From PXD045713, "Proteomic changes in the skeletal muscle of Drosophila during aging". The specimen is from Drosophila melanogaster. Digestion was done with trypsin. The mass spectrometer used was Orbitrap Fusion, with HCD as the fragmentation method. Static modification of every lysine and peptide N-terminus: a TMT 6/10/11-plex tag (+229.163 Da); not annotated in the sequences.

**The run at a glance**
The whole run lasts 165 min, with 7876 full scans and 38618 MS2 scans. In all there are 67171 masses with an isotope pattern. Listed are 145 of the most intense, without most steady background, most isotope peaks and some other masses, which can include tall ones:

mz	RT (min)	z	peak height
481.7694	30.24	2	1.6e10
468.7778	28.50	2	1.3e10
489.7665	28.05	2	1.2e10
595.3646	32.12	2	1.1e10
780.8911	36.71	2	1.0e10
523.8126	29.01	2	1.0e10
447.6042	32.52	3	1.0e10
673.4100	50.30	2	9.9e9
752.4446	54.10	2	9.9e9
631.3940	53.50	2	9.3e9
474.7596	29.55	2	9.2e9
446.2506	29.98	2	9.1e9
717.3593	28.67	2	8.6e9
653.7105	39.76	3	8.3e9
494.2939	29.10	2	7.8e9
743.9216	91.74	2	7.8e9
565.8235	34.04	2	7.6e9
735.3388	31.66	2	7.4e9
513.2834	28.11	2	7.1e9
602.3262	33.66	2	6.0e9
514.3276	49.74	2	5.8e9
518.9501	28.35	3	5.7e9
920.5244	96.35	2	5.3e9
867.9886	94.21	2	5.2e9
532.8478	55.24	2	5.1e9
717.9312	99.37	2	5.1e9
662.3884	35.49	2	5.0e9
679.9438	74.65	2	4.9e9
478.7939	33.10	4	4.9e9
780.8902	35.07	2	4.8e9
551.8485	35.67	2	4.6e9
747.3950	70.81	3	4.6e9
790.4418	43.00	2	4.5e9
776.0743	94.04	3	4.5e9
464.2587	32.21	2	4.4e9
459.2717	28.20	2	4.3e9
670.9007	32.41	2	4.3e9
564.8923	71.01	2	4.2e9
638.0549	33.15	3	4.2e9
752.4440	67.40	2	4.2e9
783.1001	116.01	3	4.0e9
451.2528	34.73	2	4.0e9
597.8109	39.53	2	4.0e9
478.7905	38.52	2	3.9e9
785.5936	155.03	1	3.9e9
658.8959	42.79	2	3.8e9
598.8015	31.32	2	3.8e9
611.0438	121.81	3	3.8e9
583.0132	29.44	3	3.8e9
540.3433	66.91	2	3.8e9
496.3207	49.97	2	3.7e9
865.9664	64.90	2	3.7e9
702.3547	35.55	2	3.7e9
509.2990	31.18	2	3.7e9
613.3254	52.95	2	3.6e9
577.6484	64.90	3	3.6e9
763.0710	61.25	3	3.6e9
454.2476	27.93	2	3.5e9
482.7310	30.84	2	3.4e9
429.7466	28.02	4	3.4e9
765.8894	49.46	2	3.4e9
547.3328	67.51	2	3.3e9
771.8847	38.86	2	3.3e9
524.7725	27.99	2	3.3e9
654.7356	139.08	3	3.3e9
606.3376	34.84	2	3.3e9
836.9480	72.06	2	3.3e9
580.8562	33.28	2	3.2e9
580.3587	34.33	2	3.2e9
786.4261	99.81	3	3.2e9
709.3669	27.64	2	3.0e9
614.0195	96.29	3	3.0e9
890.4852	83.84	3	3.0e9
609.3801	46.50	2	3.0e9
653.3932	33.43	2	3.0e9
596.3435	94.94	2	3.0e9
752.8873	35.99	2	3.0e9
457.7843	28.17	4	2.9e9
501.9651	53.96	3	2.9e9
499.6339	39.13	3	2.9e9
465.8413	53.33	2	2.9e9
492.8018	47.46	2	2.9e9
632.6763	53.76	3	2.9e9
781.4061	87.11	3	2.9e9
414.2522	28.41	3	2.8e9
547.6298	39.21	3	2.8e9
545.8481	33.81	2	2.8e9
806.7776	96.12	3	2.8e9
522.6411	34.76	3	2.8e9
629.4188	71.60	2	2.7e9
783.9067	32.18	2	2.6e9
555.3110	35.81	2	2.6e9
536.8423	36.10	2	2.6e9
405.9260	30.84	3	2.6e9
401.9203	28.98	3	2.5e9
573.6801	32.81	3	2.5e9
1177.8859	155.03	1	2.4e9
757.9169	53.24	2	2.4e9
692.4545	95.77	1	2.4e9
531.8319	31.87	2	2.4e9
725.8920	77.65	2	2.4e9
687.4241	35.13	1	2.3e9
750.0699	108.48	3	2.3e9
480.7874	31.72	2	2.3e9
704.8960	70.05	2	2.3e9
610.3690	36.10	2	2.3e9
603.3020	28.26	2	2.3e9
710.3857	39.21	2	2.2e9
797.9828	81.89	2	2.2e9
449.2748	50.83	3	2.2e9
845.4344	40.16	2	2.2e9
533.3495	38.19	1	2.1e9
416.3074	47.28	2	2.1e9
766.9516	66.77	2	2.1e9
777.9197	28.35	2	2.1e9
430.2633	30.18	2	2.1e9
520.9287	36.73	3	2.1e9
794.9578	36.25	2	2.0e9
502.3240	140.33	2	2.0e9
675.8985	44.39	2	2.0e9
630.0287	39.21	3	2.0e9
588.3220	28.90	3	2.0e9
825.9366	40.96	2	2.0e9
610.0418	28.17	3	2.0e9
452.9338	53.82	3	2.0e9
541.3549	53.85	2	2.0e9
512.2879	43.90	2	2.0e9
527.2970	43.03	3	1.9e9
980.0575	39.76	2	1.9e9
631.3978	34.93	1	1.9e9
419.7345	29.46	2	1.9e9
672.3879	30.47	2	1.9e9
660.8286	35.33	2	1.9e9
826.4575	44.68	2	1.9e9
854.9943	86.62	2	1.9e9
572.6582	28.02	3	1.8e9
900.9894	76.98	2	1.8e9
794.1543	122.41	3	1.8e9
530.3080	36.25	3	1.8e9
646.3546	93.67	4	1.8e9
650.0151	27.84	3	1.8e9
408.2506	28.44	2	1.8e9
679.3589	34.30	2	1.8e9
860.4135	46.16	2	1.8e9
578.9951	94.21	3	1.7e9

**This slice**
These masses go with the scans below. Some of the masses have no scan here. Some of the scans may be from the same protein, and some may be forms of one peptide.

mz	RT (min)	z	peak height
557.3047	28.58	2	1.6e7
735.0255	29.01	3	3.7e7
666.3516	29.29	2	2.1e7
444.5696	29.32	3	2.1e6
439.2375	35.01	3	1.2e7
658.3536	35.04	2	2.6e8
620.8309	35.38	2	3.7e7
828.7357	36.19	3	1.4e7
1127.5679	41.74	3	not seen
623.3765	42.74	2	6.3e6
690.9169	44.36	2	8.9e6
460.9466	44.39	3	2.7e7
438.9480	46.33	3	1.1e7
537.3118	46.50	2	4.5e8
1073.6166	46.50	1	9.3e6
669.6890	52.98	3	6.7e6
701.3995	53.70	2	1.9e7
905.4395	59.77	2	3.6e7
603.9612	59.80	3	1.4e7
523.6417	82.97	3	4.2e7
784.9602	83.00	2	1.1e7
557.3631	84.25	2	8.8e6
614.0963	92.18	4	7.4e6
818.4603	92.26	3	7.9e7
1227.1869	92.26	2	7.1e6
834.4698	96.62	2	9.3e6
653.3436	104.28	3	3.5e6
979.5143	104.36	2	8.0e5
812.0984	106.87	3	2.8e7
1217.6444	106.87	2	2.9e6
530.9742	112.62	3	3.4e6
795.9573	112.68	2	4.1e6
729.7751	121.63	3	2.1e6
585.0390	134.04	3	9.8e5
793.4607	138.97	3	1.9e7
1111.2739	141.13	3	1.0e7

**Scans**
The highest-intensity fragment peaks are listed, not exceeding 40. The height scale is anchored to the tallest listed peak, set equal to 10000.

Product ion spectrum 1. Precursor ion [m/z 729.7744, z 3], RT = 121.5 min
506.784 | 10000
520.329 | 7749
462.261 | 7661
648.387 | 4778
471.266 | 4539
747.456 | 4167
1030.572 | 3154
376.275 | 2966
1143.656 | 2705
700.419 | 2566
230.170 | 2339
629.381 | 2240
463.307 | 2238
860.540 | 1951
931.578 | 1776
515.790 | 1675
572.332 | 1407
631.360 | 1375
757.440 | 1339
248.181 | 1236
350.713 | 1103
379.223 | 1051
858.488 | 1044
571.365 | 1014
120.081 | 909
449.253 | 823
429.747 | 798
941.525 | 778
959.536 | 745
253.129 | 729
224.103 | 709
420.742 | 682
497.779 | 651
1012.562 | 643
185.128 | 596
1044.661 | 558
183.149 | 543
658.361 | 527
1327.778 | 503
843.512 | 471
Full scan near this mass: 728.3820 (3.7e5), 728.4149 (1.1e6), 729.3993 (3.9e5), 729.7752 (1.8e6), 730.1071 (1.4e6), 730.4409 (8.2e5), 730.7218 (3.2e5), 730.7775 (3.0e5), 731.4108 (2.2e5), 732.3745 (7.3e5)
Fragment assignments: y1 +K at 376.28, y2 +S at 463.31, y3 +G at 520.33, y4 +Q at 648.39, y5 +V at 747.46, y6 +I at 860.54, y7 +A at 931.58, y8 +I at 1044.66, b4 at 629.38, b5 +A at 700.42, b6 +G at 757.44, b7 +T at 858.49, b8 +T at 959.54, b9 +A at 1030.57, b10 +L at 1143.66, b12 +IA at 1327.78, y4-NH3 at 631.36, y6-NH3 at 843.51, b8-H2O at 941.53, b9-H2O at 1012.56, int IA at 185.13, intact tag at 230.17
Plausible peptides:
1) ATNIAGTTALIAIVQGSK | 99%
From: Uncharacterized protein, isoform A (Dmel\CG7115, Q9XZ28)

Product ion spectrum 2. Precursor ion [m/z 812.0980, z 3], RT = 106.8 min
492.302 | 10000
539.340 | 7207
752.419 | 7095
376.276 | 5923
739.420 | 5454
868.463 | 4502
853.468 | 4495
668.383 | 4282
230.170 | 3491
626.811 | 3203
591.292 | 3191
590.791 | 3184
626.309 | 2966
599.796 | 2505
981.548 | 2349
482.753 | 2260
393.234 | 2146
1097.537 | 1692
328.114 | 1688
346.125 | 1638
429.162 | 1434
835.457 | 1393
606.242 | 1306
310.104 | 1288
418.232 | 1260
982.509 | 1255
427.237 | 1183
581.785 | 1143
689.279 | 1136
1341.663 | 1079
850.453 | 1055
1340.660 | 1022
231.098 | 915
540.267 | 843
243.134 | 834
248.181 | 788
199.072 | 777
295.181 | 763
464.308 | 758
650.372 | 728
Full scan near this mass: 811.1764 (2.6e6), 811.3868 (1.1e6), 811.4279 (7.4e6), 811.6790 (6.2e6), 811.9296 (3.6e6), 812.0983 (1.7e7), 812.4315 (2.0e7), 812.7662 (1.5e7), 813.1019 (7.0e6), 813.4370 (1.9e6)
Fragment assignments: y1 +K at 376.28, y2 +Y at 539.34, y3 +E at 668.38, y4 +A at 739.42, y5 +E at 868.46, y6 +L at 981.55, b1 +Y at 393.23, b2 +V at 492.30, b4 +PY at 752.42, b5 +T at 853.47, b6 +E at 982.51, b7 +D at 1097.54, b10 +TAA at 1340.66, y3-H2O at 650.37, y5-H2O at 850.45, b5-H2O at 835.46, a2 at 464.31, int TE at 231.10, int LE at 243.13, int TED-H2O at 328.11, int TED at 346.13, int PYTED at 606.24, intact tag at 230.17, b10 isotope at 1341.66
Plausible peptides:
1) YVPYTEDTAALLEAEYK | 99%
From: LD21067p (PAPLA1, Q9VLS7)

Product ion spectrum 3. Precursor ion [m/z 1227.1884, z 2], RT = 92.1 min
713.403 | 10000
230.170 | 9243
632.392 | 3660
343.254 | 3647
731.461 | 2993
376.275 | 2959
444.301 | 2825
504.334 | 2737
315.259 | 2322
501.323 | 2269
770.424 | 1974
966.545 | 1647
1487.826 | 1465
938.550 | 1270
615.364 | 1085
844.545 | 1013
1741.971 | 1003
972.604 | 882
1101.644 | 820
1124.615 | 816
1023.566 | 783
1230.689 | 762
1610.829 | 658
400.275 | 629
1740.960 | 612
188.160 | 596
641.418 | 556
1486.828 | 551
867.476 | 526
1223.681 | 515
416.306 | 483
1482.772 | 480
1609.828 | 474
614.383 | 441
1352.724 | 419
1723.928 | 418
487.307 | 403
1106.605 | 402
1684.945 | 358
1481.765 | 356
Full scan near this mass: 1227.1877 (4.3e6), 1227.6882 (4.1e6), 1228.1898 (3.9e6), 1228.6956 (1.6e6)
Fragment assignments: y1 +K at 376.28, y2 +Q at 504.33, y3 +Q at 632.39, y4 +V at 731.46, y5 +I at 844.55, y6 +Q at 972.60, y7 +E at 1101.64, y8 +E at 1230.69, y11 +GTV at 1487.83, y14 +GPV at 1740.96, b1 +L at 343.25, b2 +T at 444.30, b3 +G at 501.32, b5 +PD at 713.40, b6 +G at 770.42, b7 +P at 867.48, b8 +V at 966.55, b9 +G at 1023.57, b10 +T at 1124.62, b11 +V at 1223.68, b12 +E at 1352.72, b13 +E at 1481.77, b14 +Q at 1609.83, y2-NH3 at 487.31, y3-H2O at 614.38, y3-NH3 at 615.36, y14-NH3 at 1723.93, b10-H2O at 1106.61, a1 at 315.26, a2 at 416.31, a8 at 938.55, intact tag at 230.17, b13 isotope at 1482.77, b14 isotope at 1610.83, y14 isotope at 1741.97
Plausible peptides:
1) LTGPDGPVGTVEEQIVQQK | 99%
From: Paxillin (Pax, Q9BPQ9)

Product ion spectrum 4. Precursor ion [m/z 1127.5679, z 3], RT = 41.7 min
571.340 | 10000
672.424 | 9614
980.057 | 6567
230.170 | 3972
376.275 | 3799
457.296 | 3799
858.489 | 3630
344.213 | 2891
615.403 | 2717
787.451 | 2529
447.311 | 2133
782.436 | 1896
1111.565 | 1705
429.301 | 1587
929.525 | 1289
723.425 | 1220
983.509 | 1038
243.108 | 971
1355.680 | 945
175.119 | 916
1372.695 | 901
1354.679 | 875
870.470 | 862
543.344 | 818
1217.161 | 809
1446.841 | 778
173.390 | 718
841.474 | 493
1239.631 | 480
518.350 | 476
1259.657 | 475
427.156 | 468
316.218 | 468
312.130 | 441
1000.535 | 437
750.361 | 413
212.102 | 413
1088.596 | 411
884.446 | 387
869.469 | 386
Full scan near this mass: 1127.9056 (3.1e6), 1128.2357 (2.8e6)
Fragment assignments: y1 +K at 376.28, y2 +A at 447.31, y3 +A at 518.35, y4 +P at 615.40, y5 +G at 672.42, y6 +D at 787.45, y7 +A at 858.49, y8 +A at 929.53, y13 at 1372.70, b1 +N at 344.21, b2 +L at 457.30, b3 +N at 571.34, b5 +PN at 782.44, b6 +S at 869.47, b7 +N at 983.51, b8 +Q at 1111.57, b9 +Q at 1239.63, y13-H2O at 1354.68, y13-NH3 at 1355.68, a1 at 316.22, a2 at 429.30, a3 at 543.34, a6 at 841.47, int NP at 212.10, int NQ at 243.11, intact tag at 230.17
Plausible peptides:
1) NLNPNSNQQNSNQNLVNGNGTAADGPAAK | 99%
From: Protein clueless (clu, A1ZAB5)

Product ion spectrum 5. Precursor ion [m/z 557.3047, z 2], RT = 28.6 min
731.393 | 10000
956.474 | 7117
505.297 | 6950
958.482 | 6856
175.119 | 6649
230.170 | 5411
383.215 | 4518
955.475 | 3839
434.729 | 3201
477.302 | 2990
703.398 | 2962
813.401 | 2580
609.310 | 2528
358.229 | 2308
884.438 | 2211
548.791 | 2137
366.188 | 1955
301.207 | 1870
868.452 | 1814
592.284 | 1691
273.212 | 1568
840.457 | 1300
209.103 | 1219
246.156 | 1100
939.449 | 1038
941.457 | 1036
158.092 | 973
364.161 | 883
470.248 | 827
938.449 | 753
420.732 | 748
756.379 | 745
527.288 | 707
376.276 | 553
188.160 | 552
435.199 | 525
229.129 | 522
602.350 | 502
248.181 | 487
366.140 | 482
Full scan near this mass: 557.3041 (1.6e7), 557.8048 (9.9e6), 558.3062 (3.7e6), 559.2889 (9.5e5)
Fragment assignments: y1 +R at 175.12, y2 +A at 246.16, y3 +H at 383.22, y5 +PE at 609.31, y6 +F at 756.38, y7 +G at 813.40, b1 +A at 301.21, b2 +G at 358.23, b3 +F at 505.30, b4 +P at 602.35, b5 +E at 731.39, b6 +H at 868.45, b6++ at 434.73, b7++ +A at 470.25, y1-NH3 at 158.09, y2-NH3 at 229.13, y3-NH3 at 366.19, y5-NH3 at 592.28, a1 at 273.21, a3 at 477.30, a5 at 703.40, a6 at 840.46, p-NH3++ at 548.79, int HA at 209.10, int PEH at 364.16, int PEHA at 435.20, intact tag at 230.17
Plausible peptides:
1) AGFPEHAR | 99%
From: LD43650p (Mtch, Q9V3Y4)

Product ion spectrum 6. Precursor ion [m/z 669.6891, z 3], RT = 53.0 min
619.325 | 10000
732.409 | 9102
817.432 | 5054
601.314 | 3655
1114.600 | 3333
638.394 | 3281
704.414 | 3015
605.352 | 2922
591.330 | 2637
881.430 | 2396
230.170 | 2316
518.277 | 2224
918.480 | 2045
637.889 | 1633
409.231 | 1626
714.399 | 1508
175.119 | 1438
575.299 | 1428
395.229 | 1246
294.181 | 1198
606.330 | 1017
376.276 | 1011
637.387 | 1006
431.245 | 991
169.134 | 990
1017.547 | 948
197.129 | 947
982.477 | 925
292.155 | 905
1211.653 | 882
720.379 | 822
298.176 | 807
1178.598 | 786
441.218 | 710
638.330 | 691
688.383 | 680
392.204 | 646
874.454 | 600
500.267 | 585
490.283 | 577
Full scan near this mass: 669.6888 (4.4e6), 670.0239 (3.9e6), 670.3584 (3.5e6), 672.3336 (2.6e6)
Fragment assignments: y1 +R at 175.12, y3 +PH at 409.23, y7 at 881.43, y7++ at 441.22, y8 +T at 982.48, y10 +PV at 1178.60, y11++ +P at 638.33, b2 +SN at 431.25, b3 +S at 518.28, b4 +T at 619.33, b5 +L at 732.41, y3-NH3 at 392.20, y5-CH4SO at 605.35, y6-CH4SO at 720.38, y7-CH4SO at 817.43, y8-CH4SO at 918.48, y9-CH4SO at 1017.55, y10-CH4SO at 1114.60, y11-CH4SO at 1211.65, y11-CH4SO++ at 606.33, b3-H2O at 500.27, b4-H2O at 601.31, b5-H2O at 714.40, a3 at 490.28, a4 at 591.33, a5 at 704.41, int PV-CO at 169.13, int PV at 197.13, int PPV at 294.18, int PVT at 298.18, int PPVT at 395.23, intact tag at 230.17
Plausible peptides:
1) SNSTLPPVTPDLM[Oxidation]PHR | 99%
From: Z band alternatively spliced PDZ-motif protein 66, isoform E (Zasp66, Q8IQB4)

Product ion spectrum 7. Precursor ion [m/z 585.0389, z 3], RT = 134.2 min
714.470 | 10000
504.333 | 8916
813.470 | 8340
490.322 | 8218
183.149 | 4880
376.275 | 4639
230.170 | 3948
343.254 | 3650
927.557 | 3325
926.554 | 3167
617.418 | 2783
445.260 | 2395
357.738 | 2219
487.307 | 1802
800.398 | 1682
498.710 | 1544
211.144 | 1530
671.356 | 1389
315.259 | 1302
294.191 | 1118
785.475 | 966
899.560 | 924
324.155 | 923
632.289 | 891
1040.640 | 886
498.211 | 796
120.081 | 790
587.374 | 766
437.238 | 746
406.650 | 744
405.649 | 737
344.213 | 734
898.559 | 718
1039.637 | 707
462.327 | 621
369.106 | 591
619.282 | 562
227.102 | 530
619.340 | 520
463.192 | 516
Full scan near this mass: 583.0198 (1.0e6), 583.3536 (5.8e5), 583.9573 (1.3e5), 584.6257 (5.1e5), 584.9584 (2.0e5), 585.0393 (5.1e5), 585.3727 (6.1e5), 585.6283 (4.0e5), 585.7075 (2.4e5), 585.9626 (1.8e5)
Fragment assignments: y1 +K at 376.28, y2 +Q at 504.33, y3 +I at 617.42, y4 +P at 714.47, y4++ at 357.74, b1 +I at 343.25, b2 +F at 490.32, b3 +P at 587.37, b5 +PE at 813.47, b6 +L at 926.55, b7 +L at 1039.64, y2-NH3 at 487.31, a1 at 315.26, a2 at 462.33, a5 at 785.48, a6 at 898.56, int LP-CO at 183.15, int LP at 211.14, int PE at 227.10, int PPE at 324.16, int PPEL at 437.24, imm. F at 120.08, intact tag at 230.17, b6 isotope at 927.56, b7 isotope at 1040.64
Plausible peptides:
1) IFPPELLPIQK | 99%
From: Phosphatidylinositol 4-kinase alpha (Pi4KIIIalpha, M9PDM4)

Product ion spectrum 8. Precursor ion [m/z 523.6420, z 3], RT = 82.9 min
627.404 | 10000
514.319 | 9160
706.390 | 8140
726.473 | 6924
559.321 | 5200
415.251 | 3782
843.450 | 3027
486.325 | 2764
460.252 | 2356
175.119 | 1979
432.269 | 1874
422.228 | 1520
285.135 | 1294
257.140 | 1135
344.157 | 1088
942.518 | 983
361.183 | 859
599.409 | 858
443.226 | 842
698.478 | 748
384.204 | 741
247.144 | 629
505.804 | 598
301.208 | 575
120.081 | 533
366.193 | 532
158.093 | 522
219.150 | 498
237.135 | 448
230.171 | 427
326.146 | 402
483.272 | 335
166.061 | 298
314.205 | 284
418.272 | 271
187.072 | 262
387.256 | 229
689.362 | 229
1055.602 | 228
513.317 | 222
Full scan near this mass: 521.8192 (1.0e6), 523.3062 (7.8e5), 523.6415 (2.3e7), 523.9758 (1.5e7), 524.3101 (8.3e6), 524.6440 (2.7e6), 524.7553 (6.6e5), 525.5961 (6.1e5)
Fragment assignments: y1 +R at 175.12, y3 +GE at 361.18, y4 +V at 460.25, y5 +V at 559.32, y6 +F at 706.39, y7 +H at 843.45, y7++ at 422.23, y8 +V at 942.52, y9 +L at 1055.60, b1 +A at 301.21, b2 +N at 415.25, b3 +V at 514.32, b4 +L at 627.40, b5 +V at 726.47, b6++ +H at 432.27, b7++ +F at 505.80, y1-NH3 at 158.09, y3-NH3 at 344.16, y4-NH3 at 443.23, y6-NH3 at 689.36, a2 at 387.26, a3 at 486.33, a4 at 599.41, a5 at 698.48, int GE at 187.07, int FV-CO at 219.15, int VH at 237.14, int FV at 247.14, int HF-CO at 257.14, int HF at 285.14, int VHF at 384.20, int VHFV at 483.27, imm. F at 120.08, intact tag at 230.17
Plausible peptides:
1) ANVLVHFVVGER | 99%
From: LD13611p (anon-EST:Posey113, Q9W4R9)

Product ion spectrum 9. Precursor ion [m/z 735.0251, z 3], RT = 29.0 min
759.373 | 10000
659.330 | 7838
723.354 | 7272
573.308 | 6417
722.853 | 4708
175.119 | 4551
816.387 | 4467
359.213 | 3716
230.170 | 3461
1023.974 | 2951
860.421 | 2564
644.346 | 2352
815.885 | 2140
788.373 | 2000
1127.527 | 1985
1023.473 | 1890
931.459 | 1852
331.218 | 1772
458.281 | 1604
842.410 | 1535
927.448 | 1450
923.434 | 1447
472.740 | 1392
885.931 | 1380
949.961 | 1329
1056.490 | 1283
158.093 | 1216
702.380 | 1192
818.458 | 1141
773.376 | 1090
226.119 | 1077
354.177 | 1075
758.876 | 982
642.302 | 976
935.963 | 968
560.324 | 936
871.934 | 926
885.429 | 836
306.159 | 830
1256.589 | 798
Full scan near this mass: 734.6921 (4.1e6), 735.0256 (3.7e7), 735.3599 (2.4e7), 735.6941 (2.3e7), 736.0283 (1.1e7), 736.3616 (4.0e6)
Fragment assignments: y1 +R at 175.12, y2 +M at 306.16, y5 +PQQ at 659.33, y6 +E at 788.37, y7++ +R at 472.74, y12++ at 722.85, y14++ +AD at 815.89, b1 +E at 359.21, b2 +V at 458.28, b3 +D at 573.31, b4 +A at 644.35, b5 +D at 759.37, b6 +T at 860.42, b7 +A at 931.46, b14++ at 885.43, y1-NH3 at 158.09, y5-NH3 at 642.30, y7-NH3 at 927.45, y8-NH3 at 1056.49, y9-NH3 at 1127.53, b6-H2O at 842.41, a1 at 331.22, int PQ at 226.12, int PQQ at 354.18, intact tag at 230.17, y12++ isotope at 723.35, b14++ isotope at 885.93
Plausible peptides:
1) EVDADTAQAEREPQQMR | 99%
From: Glucosidase 2 subunit beta (GCS2beta, Q9VJD1)

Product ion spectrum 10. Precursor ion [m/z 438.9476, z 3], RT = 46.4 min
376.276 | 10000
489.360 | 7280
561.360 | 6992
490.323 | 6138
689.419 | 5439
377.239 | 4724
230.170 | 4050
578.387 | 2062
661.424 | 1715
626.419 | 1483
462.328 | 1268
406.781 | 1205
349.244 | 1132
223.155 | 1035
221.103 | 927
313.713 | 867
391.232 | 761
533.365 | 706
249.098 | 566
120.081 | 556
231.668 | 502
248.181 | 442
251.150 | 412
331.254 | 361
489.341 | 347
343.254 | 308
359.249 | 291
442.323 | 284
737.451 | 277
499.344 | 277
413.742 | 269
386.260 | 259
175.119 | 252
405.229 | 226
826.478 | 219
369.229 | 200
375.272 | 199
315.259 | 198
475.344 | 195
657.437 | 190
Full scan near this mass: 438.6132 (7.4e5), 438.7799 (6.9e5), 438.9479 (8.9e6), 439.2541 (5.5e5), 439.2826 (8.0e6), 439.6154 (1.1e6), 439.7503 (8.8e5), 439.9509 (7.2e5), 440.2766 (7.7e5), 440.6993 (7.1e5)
Fragment assignments: y1 +K at 376.28, y2 +I at 489.36, y3 +H at 626.42, y3++ at 313.71, b1 +F at 377.24, b2 +I at 490.32, b3 +A at 561.36, b4 +Q at 689.42, b5 +H at 826.48, b5++ at 413.74, y1-NH3 at 359.25, y4-NH3 at 737.45, y4-NH3++ at 369.23, b5-NH3++ at 405.23, a1 at 349.24, a2 at 462.33, a3 at 533.37, a4 at 661.42, int HI-CO at 223.16, int HI at 251.15, imm. F at 120.08, intact tag at 230.17
Plausible peptides:
1) FIAQHIK | 99%
From: Acetylcholine receptor subunit beta-like 2 (nAChRbeta2, P25162)

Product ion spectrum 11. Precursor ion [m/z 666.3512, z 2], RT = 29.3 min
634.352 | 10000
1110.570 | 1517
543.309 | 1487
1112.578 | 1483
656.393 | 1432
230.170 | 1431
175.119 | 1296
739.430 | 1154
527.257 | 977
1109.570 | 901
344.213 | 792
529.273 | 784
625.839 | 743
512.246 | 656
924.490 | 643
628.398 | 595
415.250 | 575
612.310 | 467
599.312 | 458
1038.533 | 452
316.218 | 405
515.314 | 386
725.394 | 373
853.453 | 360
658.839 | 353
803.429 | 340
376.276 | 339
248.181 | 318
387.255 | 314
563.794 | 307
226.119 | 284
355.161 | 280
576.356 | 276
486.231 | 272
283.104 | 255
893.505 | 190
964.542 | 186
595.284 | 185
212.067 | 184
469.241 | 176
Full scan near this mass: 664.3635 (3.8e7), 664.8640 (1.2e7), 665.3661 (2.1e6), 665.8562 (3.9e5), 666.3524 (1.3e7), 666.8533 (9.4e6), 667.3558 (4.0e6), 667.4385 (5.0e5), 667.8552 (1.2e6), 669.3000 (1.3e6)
Fragment assignments: y1 +R at 175.12, y5 at 529.27, b1 +N at 344.21, b2 +A at 415.25, b3 +Q at 543.31, b4 +L at 656.39, b5 +M[Oxidation] at 803.43, y5-NH3 at 512.25, y6-CH4SO at 612.31, y7-CH4SO at 725.39, y8-CH4SO at 853.45, y9-CH4SO at 924.49, y9-NH3++ at 486.23, b5-CH4SO at 739.43, b7-CH4SO at 893.51, b8-CH4SO at 964.54, a1 at 316.22, a2 at 387.26, a3 at 515.31, a4 at 628.40, p-CH4SO++ at 634.35, int PGA at 226.12, int PGAE at 355.16, intact tag at 230.17
Plausible peptides:
1) NAQLM[Oxidation]PGAER | 99%
From: Probable pseudouridine-5'-phosphatase (Gs1l, Q94529)

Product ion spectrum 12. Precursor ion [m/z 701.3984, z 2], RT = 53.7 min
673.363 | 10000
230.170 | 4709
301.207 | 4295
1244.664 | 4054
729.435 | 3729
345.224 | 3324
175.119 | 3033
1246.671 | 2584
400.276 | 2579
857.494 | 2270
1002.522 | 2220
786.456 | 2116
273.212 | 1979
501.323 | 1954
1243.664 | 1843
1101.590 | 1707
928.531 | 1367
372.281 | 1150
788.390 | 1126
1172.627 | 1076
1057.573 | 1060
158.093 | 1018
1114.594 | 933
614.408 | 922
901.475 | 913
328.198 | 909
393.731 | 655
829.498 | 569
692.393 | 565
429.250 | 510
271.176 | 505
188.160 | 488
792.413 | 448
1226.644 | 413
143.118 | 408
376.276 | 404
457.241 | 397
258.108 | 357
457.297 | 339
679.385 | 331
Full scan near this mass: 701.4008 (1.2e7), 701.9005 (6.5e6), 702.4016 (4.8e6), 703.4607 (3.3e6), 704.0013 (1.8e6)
Fragment assignments: y1 +R at 175.12, y3 +GL at 345.22, y7 at 673.36, y8 +D at 788.39, y9 +L at 901.48, y10 +T at 1002.52, y11 +V at 1101.59, b1 +A at 301.21, b2 +V at 400.28, b3 +T at 501.32, b4 +L at 614.41, b5 +D at 729.44, b6 +G at 786.46, b7 +A at 857.49, b8 +A at 928.53, b9 +E at 1057.57, b10 +G at 1114.59, y1-NH3 at 158.09, y2-NH3 at 271.18, y3-NH3 at 328.20, y4-NH3 at 457.24, a1 at 273.21, a2 at 372.28, a7 at 829.50, p-H2O++ at 692.39, int AEG at 258.11, intact tag at 230.17
Plausible peptides:
1) AVTLDGAAEGLR | 99%
From: Sodium- and chloride-dependent GABA transporter ine (ine, Q9VR07)

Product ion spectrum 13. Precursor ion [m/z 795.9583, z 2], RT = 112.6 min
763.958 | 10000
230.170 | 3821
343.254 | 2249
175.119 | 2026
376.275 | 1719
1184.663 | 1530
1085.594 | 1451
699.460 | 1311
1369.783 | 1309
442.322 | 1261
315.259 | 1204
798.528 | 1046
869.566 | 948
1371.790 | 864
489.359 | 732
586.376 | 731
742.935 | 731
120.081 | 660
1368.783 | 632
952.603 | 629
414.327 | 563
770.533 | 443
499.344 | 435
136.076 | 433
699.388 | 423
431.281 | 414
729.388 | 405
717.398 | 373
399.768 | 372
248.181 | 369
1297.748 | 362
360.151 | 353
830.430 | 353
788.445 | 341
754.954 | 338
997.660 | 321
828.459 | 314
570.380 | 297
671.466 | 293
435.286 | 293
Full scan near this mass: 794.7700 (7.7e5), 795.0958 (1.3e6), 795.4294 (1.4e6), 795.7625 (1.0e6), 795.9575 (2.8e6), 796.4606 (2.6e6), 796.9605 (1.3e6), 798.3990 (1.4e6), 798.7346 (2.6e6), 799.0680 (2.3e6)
Fragment assignments: y1 +R at 175.12, b1 +L at 343.25, b2 +V at 442.32, b3 +G at 499.34, b4 +S at 586.38, b5 +L at 699.46, b6 +V at 798.53, b7 +A at 869.57, y3-NH3 at 360.15, y7-CH4SO at 729.39, y8-CH4SO at 828.46, y11-CH4SO at 1085.59, y12-CH4SO at 1184.66, b8-CH4SO at 952.60, a1 at 315.26, a2 at 414.33, a5 at 671.47, a6 at 770.53, p-CH4SO++ at 763.96, intact tag at 230.17
Plausible peptides:
1) LVGSLVAM[Oxidation]VVSDR | 99%
From: LD43650p (Mtch, Q9V3Y4)

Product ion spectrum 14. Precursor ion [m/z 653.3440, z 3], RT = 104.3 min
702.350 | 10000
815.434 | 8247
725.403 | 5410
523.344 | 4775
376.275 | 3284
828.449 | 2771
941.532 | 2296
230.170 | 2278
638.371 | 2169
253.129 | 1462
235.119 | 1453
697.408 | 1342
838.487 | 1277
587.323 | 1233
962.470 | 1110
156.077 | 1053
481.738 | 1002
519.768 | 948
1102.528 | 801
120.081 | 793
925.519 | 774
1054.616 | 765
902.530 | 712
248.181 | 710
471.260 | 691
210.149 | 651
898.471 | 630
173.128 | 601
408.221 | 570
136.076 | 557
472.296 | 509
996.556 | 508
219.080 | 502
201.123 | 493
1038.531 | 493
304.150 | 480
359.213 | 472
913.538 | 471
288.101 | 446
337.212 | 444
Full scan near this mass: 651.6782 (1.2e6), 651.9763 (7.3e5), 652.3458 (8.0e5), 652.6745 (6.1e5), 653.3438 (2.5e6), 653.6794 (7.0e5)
Fragment assignments: y1 +K at 376.28, y2 +F at 523.34, y3 +D at 638.37, y4 +S at 725.40, y5 +L at 838.49, y6 +S at 925.52, y7 +A at 996.56, b1 +E at 359.21, b2 +L at 472.30, b3 +D at 587.32, b4 +D at 702.35, b5 +L at 815.43, b6 +M[Oxidation] at 962.47, b6-CH4SO at 898.47, b8-H2O at 1102.53, int SL-CO at 173.13, int SL at 201.12, int M[Oxidation]A at 219.08, imm. F at 120.08, intact tag at 230.17
Plausible peptides:
1) ELDDLM[Oxidation]ASLSDFK | 99%
From: Paxillin (Pax, Q9BPQ9)

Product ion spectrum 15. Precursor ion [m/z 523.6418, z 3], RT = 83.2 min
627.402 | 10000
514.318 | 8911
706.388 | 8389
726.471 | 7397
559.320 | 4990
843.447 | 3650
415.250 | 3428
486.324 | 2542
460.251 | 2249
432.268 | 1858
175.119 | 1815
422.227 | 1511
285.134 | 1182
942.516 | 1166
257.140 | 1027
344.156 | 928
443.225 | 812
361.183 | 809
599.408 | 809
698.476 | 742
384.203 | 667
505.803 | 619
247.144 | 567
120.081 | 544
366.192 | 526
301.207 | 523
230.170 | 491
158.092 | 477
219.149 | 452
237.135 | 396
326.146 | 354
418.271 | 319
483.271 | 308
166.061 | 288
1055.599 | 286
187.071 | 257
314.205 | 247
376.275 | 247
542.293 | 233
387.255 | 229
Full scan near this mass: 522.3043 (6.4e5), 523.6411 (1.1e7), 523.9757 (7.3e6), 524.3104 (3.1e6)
The same precursor as scan 8 and at about the same time. Shared peaks include that scan's y3, y4, y5, y6, y7, y7++, y8 and y9.
Fragment assignments: y1 +R at 175.12, y3 +GE at 361.18, y4 +V at 460.25, y5 +V at 559.32, y6 +F at 706.39, y7 +H at 843.45, y7++ at 422.23, y8 +V at 942.52, y9 +L at 1055.60, b1 +A at 301.21, b2 +N at 415.25, b3 +V at 514.32, b4 +L at 627.40, b5 +V at 726.47, b6++ +H at 432.27, b7++ +F at 505.80, y1-NH3 at 158.09, y3-NH3 at 344.16, y4-NH3 at 443.23, y5-NH3 at 542.29, a2 at 387.26, a3 at 486.32, a4 at 599.41, a5 at 698.48, int GE at 187.07, int FV-CO at 219.15, int VH at 237.14, int FV at 247.14, int HF-CO at 257.14, int HF at 285.13, int VHF at 384.20, int VHFV at 483.27, imm. F at 120.08, intact tag at 230.17
Plausible peptides:
1) ANVLVHFVVGER | 99%
From: LD13611p (anon-EST:Posey113, Q9W4R9)

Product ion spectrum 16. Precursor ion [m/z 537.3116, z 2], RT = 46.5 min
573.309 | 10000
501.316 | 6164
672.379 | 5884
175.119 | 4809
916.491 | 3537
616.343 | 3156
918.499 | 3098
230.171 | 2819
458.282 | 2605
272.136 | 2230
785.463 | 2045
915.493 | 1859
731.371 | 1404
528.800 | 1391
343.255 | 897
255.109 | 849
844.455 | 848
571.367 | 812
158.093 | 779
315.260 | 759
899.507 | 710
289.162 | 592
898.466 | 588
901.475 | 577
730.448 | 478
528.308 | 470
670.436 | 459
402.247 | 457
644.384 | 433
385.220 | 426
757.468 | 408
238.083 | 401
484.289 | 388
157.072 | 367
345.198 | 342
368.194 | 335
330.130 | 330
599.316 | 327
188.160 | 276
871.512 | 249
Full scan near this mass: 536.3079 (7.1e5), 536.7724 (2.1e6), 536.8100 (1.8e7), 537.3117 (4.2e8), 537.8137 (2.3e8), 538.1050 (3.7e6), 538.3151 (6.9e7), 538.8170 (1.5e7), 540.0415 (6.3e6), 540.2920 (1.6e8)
Fragment assignments: y1 +R at 175.12, y2 +N at 289.16, y3 +I at 402.25, y4 +V at 501.32, y5 +D at 616.34, y6 +D at 731.37, b1 +L at 343.26, b2 +D at 458.28, b3 +D at 573.31, b4 +V at 672.38, b5 +I at 785.46, b6 +N at 899.51, y1-NH3 at 158.09, y2-NH3 at 272.14, y3-NH3 at 385.22, y4-NH3 at 484.29, y5-NH3 at 599.32, a1 at 315.26, a4 at 644.38, a5 at 757.47, a6 at 871.51, p-H2O++ at 528.31, p-NH3++ at 528.80, int DDV at 330.13, intact tag at 230.17
Plausible peptides:
1) LDDVINR | 99%
From: GH23390p (Dmel\CG6028, Q95SI7)

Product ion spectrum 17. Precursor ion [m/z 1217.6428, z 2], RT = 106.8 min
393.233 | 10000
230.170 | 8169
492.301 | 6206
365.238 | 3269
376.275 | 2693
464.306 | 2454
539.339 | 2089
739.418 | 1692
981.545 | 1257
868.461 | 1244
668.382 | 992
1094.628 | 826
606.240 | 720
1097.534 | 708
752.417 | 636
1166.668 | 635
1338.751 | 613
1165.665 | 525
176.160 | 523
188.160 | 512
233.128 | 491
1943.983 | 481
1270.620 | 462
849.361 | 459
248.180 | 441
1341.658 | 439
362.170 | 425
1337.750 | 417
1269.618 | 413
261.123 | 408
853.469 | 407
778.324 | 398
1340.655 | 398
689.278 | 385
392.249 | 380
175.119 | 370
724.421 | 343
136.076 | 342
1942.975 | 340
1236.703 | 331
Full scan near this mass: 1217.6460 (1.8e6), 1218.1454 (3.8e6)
Same neutral mass as scan 2, in a different charge state and at about the same time. Recurring here: scan 2's b7, b10, y1, y2, y3, y4, y5 and y6.
Fragment assignments: y1 +K at 376.28, y2 +Y at 539.34, y3 +E at 668.38, y4 +A at 739.42, y5 +E at 868.46, y6 +L at 981.55, y7 +L at 1094.63, y8 +A at 1165.67, y9 +A at 1236.70, y10 +T at 1337.75, y15 at 1942.98, b1 +Y at 393.23, b2 +V at 492.30, b4 +PY at 752.42, b5 +T at 853.47, b7 +ED at 1097.53, b9 +TA at 1269.62, b10 +A at 1340.66, a1 at 365.24, a2 at 464.31, a4 at 724.42, int PY-CO at 233.13, int PY at 261.12, int PYT at 362.17, int PYTED at 606.24, imm. Y at 136.08, intact tag at 230.17, y8 isotope at 1166.67, b9 isotope at 1270.62, y10 isotope at 1338.75, b10 isotope at 1341.66, y15 isotope at 1943.98
Plausible peptides:
1) YVPYTEDTAALLEAEYK | 99%
From: LD21067p (PAPLA1, Q9VLS7)

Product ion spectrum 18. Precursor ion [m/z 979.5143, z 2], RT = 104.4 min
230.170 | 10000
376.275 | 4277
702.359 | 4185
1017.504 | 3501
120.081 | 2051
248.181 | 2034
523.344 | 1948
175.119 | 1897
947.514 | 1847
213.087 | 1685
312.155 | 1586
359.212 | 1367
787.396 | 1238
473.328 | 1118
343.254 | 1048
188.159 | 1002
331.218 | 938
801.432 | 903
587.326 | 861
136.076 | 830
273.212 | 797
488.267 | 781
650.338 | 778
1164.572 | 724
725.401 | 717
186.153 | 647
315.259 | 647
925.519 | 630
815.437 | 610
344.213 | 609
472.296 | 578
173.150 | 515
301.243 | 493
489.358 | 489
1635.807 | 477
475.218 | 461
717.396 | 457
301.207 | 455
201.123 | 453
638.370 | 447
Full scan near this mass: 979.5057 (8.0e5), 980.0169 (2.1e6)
Same neutral mass as scan 14, in a different charge state and at about the same time. Recurring here: that scan's b2, b3, b5, y1, y2, y3, y4 and y6.
Fragment assignments: y1 +K at 376.28, y2 +F at 523.34, y3 +D at 638.37, y4 +S at 725.40, y6 +SL at 925.52, b1 +E at 359.21, b2 +L at 472.30, b3 +D at 587.33, b5 +DL at 815.44, a1 at 331.22, p-CH4SO++ at 947.51, imm. F at 120.08, intact tag at 230.17
Plausible peptides:
1) ELDDLM[Oxidation]ASLSDFK | 99%
From: Paxillin (Pax, Q9BPQ9)

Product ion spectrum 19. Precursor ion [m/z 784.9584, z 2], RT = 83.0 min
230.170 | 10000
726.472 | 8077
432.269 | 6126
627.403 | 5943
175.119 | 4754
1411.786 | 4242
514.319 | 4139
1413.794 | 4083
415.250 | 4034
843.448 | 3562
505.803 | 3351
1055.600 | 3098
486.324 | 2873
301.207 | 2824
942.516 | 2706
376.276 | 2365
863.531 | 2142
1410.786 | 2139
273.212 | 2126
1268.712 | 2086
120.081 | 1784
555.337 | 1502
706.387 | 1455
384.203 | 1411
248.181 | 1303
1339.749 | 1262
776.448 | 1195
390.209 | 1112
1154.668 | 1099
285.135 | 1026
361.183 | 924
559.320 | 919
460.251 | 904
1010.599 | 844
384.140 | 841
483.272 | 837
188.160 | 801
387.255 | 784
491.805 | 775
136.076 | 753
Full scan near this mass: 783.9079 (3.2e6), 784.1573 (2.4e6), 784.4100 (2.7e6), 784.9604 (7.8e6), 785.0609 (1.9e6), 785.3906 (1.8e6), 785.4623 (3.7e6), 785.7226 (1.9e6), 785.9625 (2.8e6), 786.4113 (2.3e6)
Same neutral mass as scan 15, at another charge and at about the same time. Shared peaks include that scan's y1, y3, y4, y5, y6, y7, y8 and y9.
Fragment assignments: y1 +R at 175.12, y3 +GE at 361.18, y4 +V at 460.25, y5 +V at 559.32, y6 +F at 706.39, y7 +H at 843.45, y8 +V at 942.52, y9 +L at 1055.60, y10 +V at 1154.67, y11 +N at 1268.71, b1 +A at 301.21, b2 +N at 415.25, b3 +V at 514.32, b4 +L at 627.40, b5 +V at 726.47, b6 +H at 863.53, b6++ at 432.27, b7 +F at 1010.60, b7++ at 505.80, b8++ +V at 555.34, a1 at 273.21, a2 at 387.26, a3 at 486.32, p-NH3++ at 776.45, int HF at 285.14, int VHF at 384.20, int VHFV at 483.27, imm. F at 120.08, intact tag at 230.17
Plausible peptides:
1) ANVLVHFVVGER | 99%
From: LD13611p (anon-EST:Posey113, Q9W4R9)

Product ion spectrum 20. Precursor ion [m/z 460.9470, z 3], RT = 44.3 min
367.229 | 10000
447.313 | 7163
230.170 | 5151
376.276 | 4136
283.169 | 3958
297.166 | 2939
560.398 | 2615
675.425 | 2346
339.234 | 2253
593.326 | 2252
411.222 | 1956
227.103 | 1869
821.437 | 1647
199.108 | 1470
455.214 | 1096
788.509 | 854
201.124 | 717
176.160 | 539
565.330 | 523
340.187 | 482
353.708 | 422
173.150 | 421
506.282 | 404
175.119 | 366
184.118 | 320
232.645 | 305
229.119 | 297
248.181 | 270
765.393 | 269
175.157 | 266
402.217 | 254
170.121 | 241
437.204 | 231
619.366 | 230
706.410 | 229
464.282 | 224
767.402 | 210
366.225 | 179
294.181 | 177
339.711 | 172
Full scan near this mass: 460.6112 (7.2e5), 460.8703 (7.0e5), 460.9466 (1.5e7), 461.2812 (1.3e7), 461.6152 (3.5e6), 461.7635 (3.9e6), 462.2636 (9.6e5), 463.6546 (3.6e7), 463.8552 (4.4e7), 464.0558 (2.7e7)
Fragment assignments: y1 +K at 376.28, y2 +A at 447.31, y3 +L at 560.40, y4 +D at 675.43, y5 +L at 788.51, b1 +H at 367.23, b1++ at 184.12, b2 +P at 464.28, b2++ at 232.65, b3 +E at 593.33, b3++ at 297.17, b4 +L at 706.41, b4++ at 353.71, b5 +D at 821.44, b5++ at 411.22, b5-H2O++ at 402.22, a1 at 339.23, a3 at 565.33, int PE-CO at 199.11, int LD-CO at 201.12, int PE at 227.10, int LD at 229.12, int PEL at 340.19, int PELD at 455.21, intact tag at 230.17
Plausible peptides:
1) HPELDLAK | 99%
From: Catenin alpha (alpha-Cat, P35220)

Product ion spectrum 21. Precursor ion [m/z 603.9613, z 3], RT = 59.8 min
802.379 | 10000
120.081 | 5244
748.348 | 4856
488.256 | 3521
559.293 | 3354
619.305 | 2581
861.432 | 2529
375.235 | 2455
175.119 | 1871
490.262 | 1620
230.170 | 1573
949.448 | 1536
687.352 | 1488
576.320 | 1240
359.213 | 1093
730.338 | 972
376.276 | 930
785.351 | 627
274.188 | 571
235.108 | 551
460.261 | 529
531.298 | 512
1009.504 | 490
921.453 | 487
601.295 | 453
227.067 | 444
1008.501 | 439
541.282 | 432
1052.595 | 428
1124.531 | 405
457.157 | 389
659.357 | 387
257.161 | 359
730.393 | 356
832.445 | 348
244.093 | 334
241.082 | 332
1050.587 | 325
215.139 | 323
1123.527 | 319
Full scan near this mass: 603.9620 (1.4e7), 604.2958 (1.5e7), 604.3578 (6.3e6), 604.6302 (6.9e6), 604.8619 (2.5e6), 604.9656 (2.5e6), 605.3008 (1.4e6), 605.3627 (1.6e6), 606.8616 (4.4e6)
Fragment assignments: y1 +R at 175.12, y2 +V at 274.19, y3 +T at 375.24, y4 +D at 490.26, y5 +E at 619.31, y6 +E at 748.35, y7 +L at 861.43, y8 +F at 1008.50, y9 +D at 1123.53, b1 +E at 359.21, b2 +E at 488.26, b3 +A at 559.29, b4 +Q at 687.35, b5 +D at 802.38, b6 +F at 949.45, y2-NH3 at 257.16, y5-H2O at 601.30, y6-H2O at 730.34, b3-H2O at 541.28, b5-NH3 at 785.35, a2 at 460.26, a3 at 531.30, a4 at 659.36, a6 at 921.45, int QD at 244.09, imm. F at 120.08, intact tag at 230.17, y8 isotope at 1009.50, y9 isotope at 1124.53
Plausible peptides:
1) EEAQDFLEEDTVR | 99%
From: Heat shock protein 83 (Gp93, Q9VAY2)

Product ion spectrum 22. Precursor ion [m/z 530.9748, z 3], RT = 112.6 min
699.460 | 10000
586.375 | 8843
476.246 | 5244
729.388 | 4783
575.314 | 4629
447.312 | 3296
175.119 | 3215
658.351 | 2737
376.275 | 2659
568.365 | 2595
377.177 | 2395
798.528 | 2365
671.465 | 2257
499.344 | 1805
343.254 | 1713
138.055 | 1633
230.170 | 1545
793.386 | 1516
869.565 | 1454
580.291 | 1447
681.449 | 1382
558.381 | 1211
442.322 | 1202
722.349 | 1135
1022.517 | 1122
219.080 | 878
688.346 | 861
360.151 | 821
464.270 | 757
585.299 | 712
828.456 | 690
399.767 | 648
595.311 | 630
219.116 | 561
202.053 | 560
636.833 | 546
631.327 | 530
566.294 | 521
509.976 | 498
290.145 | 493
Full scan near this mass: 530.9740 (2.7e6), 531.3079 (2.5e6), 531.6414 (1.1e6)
Same neutral mass as scan 13, at another charge and at about the same time. The peaks in common include scan 13's b1, b2, b3, b4, b5, b6, b7 and y1.
Fragment assignments: y1 +R at 175.12, y2 +D at 290.15, y3 +S at 377.18, y4 +V at 476.25, y5 +V at 575.31, y6 +M[Oxidation] at 722.35, y7 +A at 793.39, b1 +L at 343.25, b2 +V at 442.32, b3 +G at 499.34, b4 +S at 586.38, b5 +L at 699.46, b6 +V at 798.53, b7 +A at 869.57, y3-NH3 at 360.15, y6-CH4SO at 658.35, y7-CH4SO at 729.39, y8-CH4SO at 828.46, y11-H2O++ at 566.29, b4-H2O at 568.37, b5-H2O at 681.45, a4 at 558.38, a5 at 671.47, int AM[Oxidation] at 219.08, intact tag at 230.17
Plausible peptides:
1) LVGSLVAM[Oxidation]VVSDR | 99%
From: LD43650p (Mtch, Q9V3Y4)

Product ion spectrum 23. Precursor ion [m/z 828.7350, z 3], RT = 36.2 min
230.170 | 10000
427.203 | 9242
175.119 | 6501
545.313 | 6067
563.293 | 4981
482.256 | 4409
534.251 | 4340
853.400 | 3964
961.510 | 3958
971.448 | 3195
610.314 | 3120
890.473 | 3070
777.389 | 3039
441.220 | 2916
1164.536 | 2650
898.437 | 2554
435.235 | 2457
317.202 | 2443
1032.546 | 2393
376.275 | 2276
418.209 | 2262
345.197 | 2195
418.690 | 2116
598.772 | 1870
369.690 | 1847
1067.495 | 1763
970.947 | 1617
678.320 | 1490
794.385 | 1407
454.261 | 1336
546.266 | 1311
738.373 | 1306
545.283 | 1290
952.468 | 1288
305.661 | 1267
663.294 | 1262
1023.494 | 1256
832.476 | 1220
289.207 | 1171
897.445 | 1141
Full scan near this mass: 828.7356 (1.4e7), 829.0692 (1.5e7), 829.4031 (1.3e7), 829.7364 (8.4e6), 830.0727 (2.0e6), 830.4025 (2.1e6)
Fragment assignments: y1 +R at 175.12, y3 +PY at 435.24, y4 +Q at 563.29, b1 +D at 345.20, b2 +H at 482.26, b3 +Q at 610.31, b3++ at 305.66, b4 +Q at 738.37, b4++ at 369.69, b5 +D at 853.40, b5++ at 427.20, b6 +V at 952.47, b7 +D at 1067.50, b7++ at 534.25, b8++ +E at 598.77, b9++ +E at 663.29, y3-NH3 at 418.21, y4-H2O at 545.28, y4-NH3 at 546.27, b5-NH3++ at 418.69, a1 at 317.20, a2 at 454.26, intact tag at 230.17
Plausible peptides:
1) DHQQDVDEEQAAIVNQPYR | 99%
From: Z band alternatively spliced PDZ-motif protein 66, isoform E (Zasp66, Q8IQB4)

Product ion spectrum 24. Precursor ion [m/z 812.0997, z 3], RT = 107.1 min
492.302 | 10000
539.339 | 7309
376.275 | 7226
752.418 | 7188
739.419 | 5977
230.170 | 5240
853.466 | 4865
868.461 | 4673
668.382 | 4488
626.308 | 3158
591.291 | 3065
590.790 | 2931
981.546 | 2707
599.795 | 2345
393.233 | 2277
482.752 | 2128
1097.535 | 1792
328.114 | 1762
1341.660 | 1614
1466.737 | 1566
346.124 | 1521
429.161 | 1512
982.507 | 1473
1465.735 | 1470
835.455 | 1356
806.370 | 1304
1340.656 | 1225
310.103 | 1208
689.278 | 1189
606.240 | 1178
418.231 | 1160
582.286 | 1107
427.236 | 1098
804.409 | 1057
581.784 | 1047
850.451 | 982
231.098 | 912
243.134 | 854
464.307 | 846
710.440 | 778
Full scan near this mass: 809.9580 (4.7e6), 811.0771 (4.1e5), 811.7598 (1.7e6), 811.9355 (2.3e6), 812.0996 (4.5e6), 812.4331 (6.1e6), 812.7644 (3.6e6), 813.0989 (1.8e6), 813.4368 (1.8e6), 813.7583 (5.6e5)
Same precursor as scan 2 and at about the same time. Shared peaks include that scan's b7, b10, y1, y2, y3, y4, y5 and y6.
Fragment assignments: y1 +K at 376.28, y2 +Y at 539.34, y3 +E at 668.38, y4 +A at 739.42, y5 +E at 868.46, y6 +L at 981.55, b1 +Y at 393.23, b2 +V at 492.30, b4 +PY at 752.42, b5 +T at 853.47, b6 +E at 982.51, b7 +D at 1097.54, b10 +TAA at 1340.66, y5-H2O at 850.45, b5-H2O at 835.46, a2 at 464.31, int TE at 231.10, int LE at 243.13, int TED-H2O at 328.11, int TED at 346.12, int PYTED at 606.24, intact tag at 230.17, b10 isotope at 1341.66
Plausible peptides:
1) YVPYTEDTAALLEAEYK | 99%
From: LD21067p (PAPLA1, Q9VLS7)

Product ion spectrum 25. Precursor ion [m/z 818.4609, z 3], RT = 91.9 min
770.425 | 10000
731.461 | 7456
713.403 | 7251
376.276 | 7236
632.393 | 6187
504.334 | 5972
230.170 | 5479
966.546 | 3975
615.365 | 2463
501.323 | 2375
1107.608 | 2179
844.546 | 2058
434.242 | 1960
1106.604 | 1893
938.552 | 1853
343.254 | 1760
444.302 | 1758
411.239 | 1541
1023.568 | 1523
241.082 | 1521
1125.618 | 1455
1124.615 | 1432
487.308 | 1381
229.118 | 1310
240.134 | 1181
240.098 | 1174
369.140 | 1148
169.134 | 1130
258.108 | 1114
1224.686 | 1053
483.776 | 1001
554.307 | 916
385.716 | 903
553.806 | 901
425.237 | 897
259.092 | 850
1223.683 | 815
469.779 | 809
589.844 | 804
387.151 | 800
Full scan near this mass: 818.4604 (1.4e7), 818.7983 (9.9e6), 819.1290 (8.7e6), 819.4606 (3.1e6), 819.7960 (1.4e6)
The same neutral mass as scan 3, in a different charge state and at about the same time. The peaks in common include that scan's b9, b10, b11, y1, y2, y3, y4 and y5.
Fragment assignments: y1 +K at 376.28, y2 +Q at 504.33, y3 +Q at 632.39, y4 +V at 731.46, y5 +I at 844.55, b1 +L at 343.25, b2 +T at 444.30, b3 +G at 501.32, b5 +PD at 713.40, b6 +G at 770.43, b8 +PV at 966.55, b9 +G at 1023.57, b10 +T at 1124.62, b11 +V at 1223.68, y2-NH3 at 487.31, y3-NH3 at 615.37, b10-H2O at 1106.60, a8 at 938.55, int VE at 229.12, int EQ-H2O at 240.10, int EE-H2O at 241.08, int EQ at 258.11, int EE at 259.09, int EEQ-H2O at 369.14, int EEQ at 387.15, intact tag at 230.17, b10-H2O isotope at 1107.61, b10 isotope at 1125.62, b11 isotope at 1224.69
Plausible peptides:
1) LTGPDGPVGTVEEQIVQQK | 99%
From: Paxillin (Pax, Q9BPQ9)

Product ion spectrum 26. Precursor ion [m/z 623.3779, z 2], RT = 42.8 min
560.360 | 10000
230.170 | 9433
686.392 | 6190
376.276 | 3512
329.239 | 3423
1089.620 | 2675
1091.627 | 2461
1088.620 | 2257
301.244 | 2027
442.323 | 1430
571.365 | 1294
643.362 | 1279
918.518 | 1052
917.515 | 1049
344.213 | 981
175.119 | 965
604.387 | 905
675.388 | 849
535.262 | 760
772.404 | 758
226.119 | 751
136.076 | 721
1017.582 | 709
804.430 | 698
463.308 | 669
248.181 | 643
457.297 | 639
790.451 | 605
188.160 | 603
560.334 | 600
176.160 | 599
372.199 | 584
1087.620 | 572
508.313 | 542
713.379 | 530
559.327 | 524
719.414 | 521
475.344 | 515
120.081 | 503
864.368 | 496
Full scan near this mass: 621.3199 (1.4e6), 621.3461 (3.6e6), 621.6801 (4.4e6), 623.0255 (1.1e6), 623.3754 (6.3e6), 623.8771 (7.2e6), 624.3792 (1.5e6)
Fragment assignments: y1 +K at 376.28, y2 +S at 463.31, y3 +P at 560.36, y4 +D at 675.39, y5 +E at 804.43, y6 +L at 917.52, b1 +V at 329.24, b2 +L at 442.32, b3 +E at 571.37, b4 +D at 686.39, a1 at 301.24, intact tag at 230.17, y6 isotope at 918.52
Plausible peptides:
1) VLEDPSK | 99%
From: Integrator complex subunit 7 (defl, Q9VT41)

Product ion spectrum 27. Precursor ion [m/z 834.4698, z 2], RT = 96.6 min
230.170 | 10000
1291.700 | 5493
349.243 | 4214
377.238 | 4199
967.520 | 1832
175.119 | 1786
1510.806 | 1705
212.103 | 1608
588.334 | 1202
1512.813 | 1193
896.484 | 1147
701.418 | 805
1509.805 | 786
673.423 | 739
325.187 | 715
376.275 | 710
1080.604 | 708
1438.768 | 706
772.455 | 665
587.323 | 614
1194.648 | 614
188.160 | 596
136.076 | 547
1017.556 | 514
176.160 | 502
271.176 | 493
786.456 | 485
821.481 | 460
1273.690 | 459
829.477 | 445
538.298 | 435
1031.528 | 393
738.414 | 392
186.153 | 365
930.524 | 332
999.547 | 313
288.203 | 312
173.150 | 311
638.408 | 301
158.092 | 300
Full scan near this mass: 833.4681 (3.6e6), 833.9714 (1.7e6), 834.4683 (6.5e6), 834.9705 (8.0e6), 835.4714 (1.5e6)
Fragment assignments: y1 +R at 175.12, y2 +L at 288.20, y4 +SY at 538.30, y6 +SI at 738.41, y8 +GT at 896.48, y9 +A at 967.52, y10 +I at 1080.60, y11 +N at 1194.65, y12 +P at 1291.70, b1 +F at 377.24, b3 +PN at 588.33, b4 +I at 701.42, b5 +A at 772.46, b6 +G at 829.48, b7 +T at 930.52, b8 +S at 1017.56, y1-NH3 at 158.09, y2-NH3 at 271.18, y12-H2O at 1273.69, b8-H2O at 999.55, a1 at 349.24, a4 at 673.42, int PN at 212.10, int PNI at 325.19, imm. Y at 136.08, intact tag at 230.17
Plausible peptides:
1) FPNIAGTSISYLR | 99%
From: Phosphatidylinositol 4-kinase alpha (Pi4KIIIalpha, M9PDM4)

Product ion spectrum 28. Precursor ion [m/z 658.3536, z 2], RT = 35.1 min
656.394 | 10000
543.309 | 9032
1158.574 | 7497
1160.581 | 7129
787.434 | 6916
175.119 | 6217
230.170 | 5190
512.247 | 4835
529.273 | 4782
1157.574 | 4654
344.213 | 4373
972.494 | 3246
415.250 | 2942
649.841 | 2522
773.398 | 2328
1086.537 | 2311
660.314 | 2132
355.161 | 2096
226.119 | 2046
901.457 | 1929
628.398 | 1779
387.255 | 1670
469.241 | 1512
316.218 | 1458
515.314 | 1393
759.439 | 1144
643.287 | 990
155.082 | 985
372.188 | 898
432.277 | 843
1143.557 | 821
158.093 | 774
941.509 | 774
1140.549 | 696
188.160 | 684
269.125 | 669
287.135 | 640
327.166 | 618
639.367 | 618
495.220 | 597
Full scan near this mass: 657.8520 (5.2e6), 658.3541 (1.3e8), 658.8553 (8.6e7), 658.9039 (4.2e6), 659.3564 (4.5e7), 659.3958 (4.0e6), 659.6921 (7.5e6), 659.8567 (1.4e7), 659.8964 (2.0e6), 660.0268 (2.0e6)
Against scan 11, this peptide measures about 16.00 Da lighter. Recurring here: scan 11's b1, b2, b3, b4, y1 and y5. Shifted by that mass: that scan's b5 to 787.43.
Fragment assignments: y1 +R at 175.12, y5 at 529.27, y6 +M at 660.31, y7 +L at 773.40, y8 +Q at 901.46, y9 +A at 972.49, b1 +N at 344.21, b2 +A at 415.25, b3 +Q at 543.31, b4 +L at 656.39, b5 +M at 787.43, b7 +PG at 941.51, y1-NH3 at 158.09, y2-NH3 at 287.14, y5-NH3 at 512.25, y6-NH3 at 643.29, b4-NH3 at 639.37, a1 at 316.22, a2 at 387.26, a3 at 515.31, a4 at 628.40, a5 at 759.44, p-NH3++ at 649.84, int PG at 155.08, int PGA at 226.12, int PGAE at 355.16, intact tag at 230.17
Plausible peptides:
1) NAQLMPGAER | 99%
From: Probable pseudouridine-5'-phosphatase (Gs1l, Q94529)

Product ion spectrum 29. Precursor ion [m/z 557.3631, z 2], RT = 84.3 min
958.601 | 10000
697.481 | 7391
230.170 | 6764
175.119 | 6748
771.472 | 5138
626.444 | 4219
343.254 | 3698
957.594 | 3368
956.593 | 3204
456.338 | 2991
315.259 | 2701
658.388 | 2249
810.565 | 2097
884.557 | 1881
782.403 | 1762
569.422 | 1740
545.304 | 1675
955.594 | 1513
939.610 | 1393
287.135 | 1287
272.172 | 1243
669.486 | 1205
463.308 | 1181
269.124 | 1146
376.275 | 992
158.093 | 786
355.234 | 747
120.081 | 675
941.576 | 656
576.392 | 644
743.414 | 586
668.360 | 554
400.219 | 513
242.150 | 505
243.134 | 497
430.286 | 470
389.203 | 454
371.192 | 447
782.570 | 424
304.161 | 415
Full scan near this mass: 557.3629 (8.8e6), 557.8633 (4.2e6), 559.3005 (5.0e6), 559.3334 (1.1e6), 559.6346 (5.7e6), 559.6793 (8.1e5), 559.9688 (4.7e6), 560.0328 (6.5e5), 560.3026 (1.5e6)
Fragment assignments: y1 +R at 175.12, y2 +E at 304.16, y5 +GAI at 545.30, y6 +L at 658.39, y7 +L at 771.47, b1 +I at 343.25, b2 +L at 456.34, b3 +L at 569.42, b4 +G at 626.44, b5 +A at 697.48, b6 +I at 810.57, b7 +E at 939.61, y1-NH3 at 158.09, y2-NH3 at 287.14, y3-NH3 at 400.22, a1 at 315.26, a5 at 669.49, a6 at 782.57, int LGA at 242.15, int IE at 243.13, int LLGA at 355.23, int GAIE at 371.19, intact tag at 230.17
Plausible peptides:
1) ILLGAIER | 99%
From: Retrovirus-related Gag polyprotein from transposon 297 (gag, P20828)

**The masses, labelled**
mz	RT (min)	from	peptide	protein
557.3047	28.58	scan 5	AGFPEHAR	Mtch
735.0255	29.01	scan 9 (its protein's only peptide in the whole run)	EVDADTAQAEREPQQMR	GCS2beta (rests on one peptide)
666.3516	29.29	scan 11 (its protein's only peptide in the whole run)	NAQLM[Oxidation]PGAER	Gs1l (rests on one peptide)
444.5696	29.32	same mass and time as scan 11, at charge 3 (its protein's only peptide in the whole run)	NAQLM[Oxidation]PGAER	Gs1l (rests on one peptide)
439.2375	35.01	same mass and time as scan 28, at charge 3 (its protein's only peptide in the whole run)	NAQLMPGAER	Gs1l (rests on one peptide)
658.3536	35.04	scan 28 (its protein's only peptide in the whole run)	NAQLMPGAER	Gs1l (rests on one peptide)
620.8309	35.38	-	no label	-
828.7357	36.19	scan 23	DHQQDVDEEQAAIVNQPYR	Zasp66
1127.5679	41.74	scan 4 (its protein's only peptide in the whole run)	NLNPNSNQQNSNQNLVNGNGTAADGPAAK	clu (rests on one peptide)
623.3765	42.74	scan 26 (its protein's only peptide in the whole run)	VLEDPSK	defl (rests on one peptide)
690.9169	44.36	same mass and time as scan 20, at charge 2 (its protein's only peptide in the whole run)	HPELDLAK	alpha-Cat (rests on one peptide)
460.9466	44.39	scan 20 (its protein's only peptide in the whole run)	HPELDLAK	alpha-Cat (rests on one peptide)
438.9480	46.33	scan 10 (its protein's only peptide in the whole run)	FIAQHIK	nAChRbeta2 (rests on one peptide)
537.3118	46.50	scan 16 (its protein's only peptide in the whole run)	LDDVINR	GH23390p (Q95SI7) (rests on one peptide)
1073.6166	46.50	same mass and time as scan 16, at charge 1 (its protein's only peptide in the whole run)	LDDVINR	GH23390p (Q95SI7) (rests on one peptide)
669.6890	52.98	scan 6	SNSTLPPVTPDLM[Oxidation]PHR	Zasp66
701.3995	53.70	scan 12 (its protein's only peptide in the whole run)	AVTLDGAAEGLR	ine (rests on one peptide)
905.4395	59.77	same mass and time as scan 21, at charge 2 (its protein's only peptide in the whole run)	EEAQDFLEEDTVR	Gp93 (rests on one peptide)
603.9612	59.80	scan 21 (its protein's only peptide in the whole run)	EEAQDFLEEDTVR	Gp93 (rests on one peptide)
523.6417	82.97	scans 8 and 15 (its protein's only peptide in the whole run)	ANVLVHFVVGER	anon-EST:Posey113 (rests on one peptide)
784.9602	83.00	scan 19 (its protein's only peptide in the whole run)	ANVLVHFVVGER	anon-EST:Posey113 (rests on one peptide)
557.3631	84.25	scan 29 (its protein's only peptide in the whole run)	ILLGAIER	gag (rests on one peptide)
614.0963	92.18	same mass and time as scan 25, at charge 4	LTGPDGPVGTVEEQIVQQK	Pax
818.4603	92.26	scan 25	LTGPDGPVGTVEEQIVQQK	Pax
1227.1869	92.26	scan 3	LTGPDGPVGTVEEQIVQQK	Pax
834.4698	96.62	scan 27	FPNIAGTSISYLR	Pi4KIIIalpha
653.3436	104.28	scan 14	ELDDLM[Oxidation]ASLSDFK	Pax
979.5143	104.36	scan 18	ELDDLM[Oxidation]ASLSDFK	Pax
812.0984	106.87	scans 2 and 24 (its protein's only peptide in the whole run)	YVPYTEDTAALLEAEYK	PAPLA1 (rests on one peptide)
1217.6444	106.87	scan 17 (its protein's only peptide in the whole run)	YVPYTEDTAALLEAEYK	PAPLA1 (rests on one peptide)
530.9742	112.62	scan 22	LVGSLVAM[Oxidation]VVSDR	Mtch
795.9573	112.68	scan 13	LVGSLVAM[Oxidation]VVSDR	Mtch
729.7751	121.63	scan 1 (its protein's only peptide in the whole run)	ATNIAGTTALIAIVQGSK	Uncharacterized protein, isoform A (Q9XZ28) (rests on one peptide)
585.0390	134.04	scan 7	IFPPELLPIQK	Pi4KIIIalpha
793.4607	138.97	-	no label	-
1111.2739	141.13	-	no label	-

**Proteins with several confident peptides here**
- Scans 3, 14, 18 and 25: 2 peptides of Paxillin (Pax, Q9BPQ9). These scans cover residues 210-228 and 253-265 of its 581 residues.
- Scans 5, 13 and 22: 2 peptides of LD43650p (Mtch, Q9V3Y4). These scans cover residues 2-9 and 91-103 of its 316 residues.
- Scans 6 and 23: 2 peptides of Z band alternatively spliced PDZ-motif protein 66, isoform E (Zasp66, Q8IQB4). These scans cover residues 137-152 and 203-221 of its 430 residues.
- Scans 7 and 27: 2 peptides of Phosphatidylinositol 4-kinase alpha (Pi4KIIIalpha, M9PDM4). These scans cover residues 194-204 and 520-532 of its 2154 residues.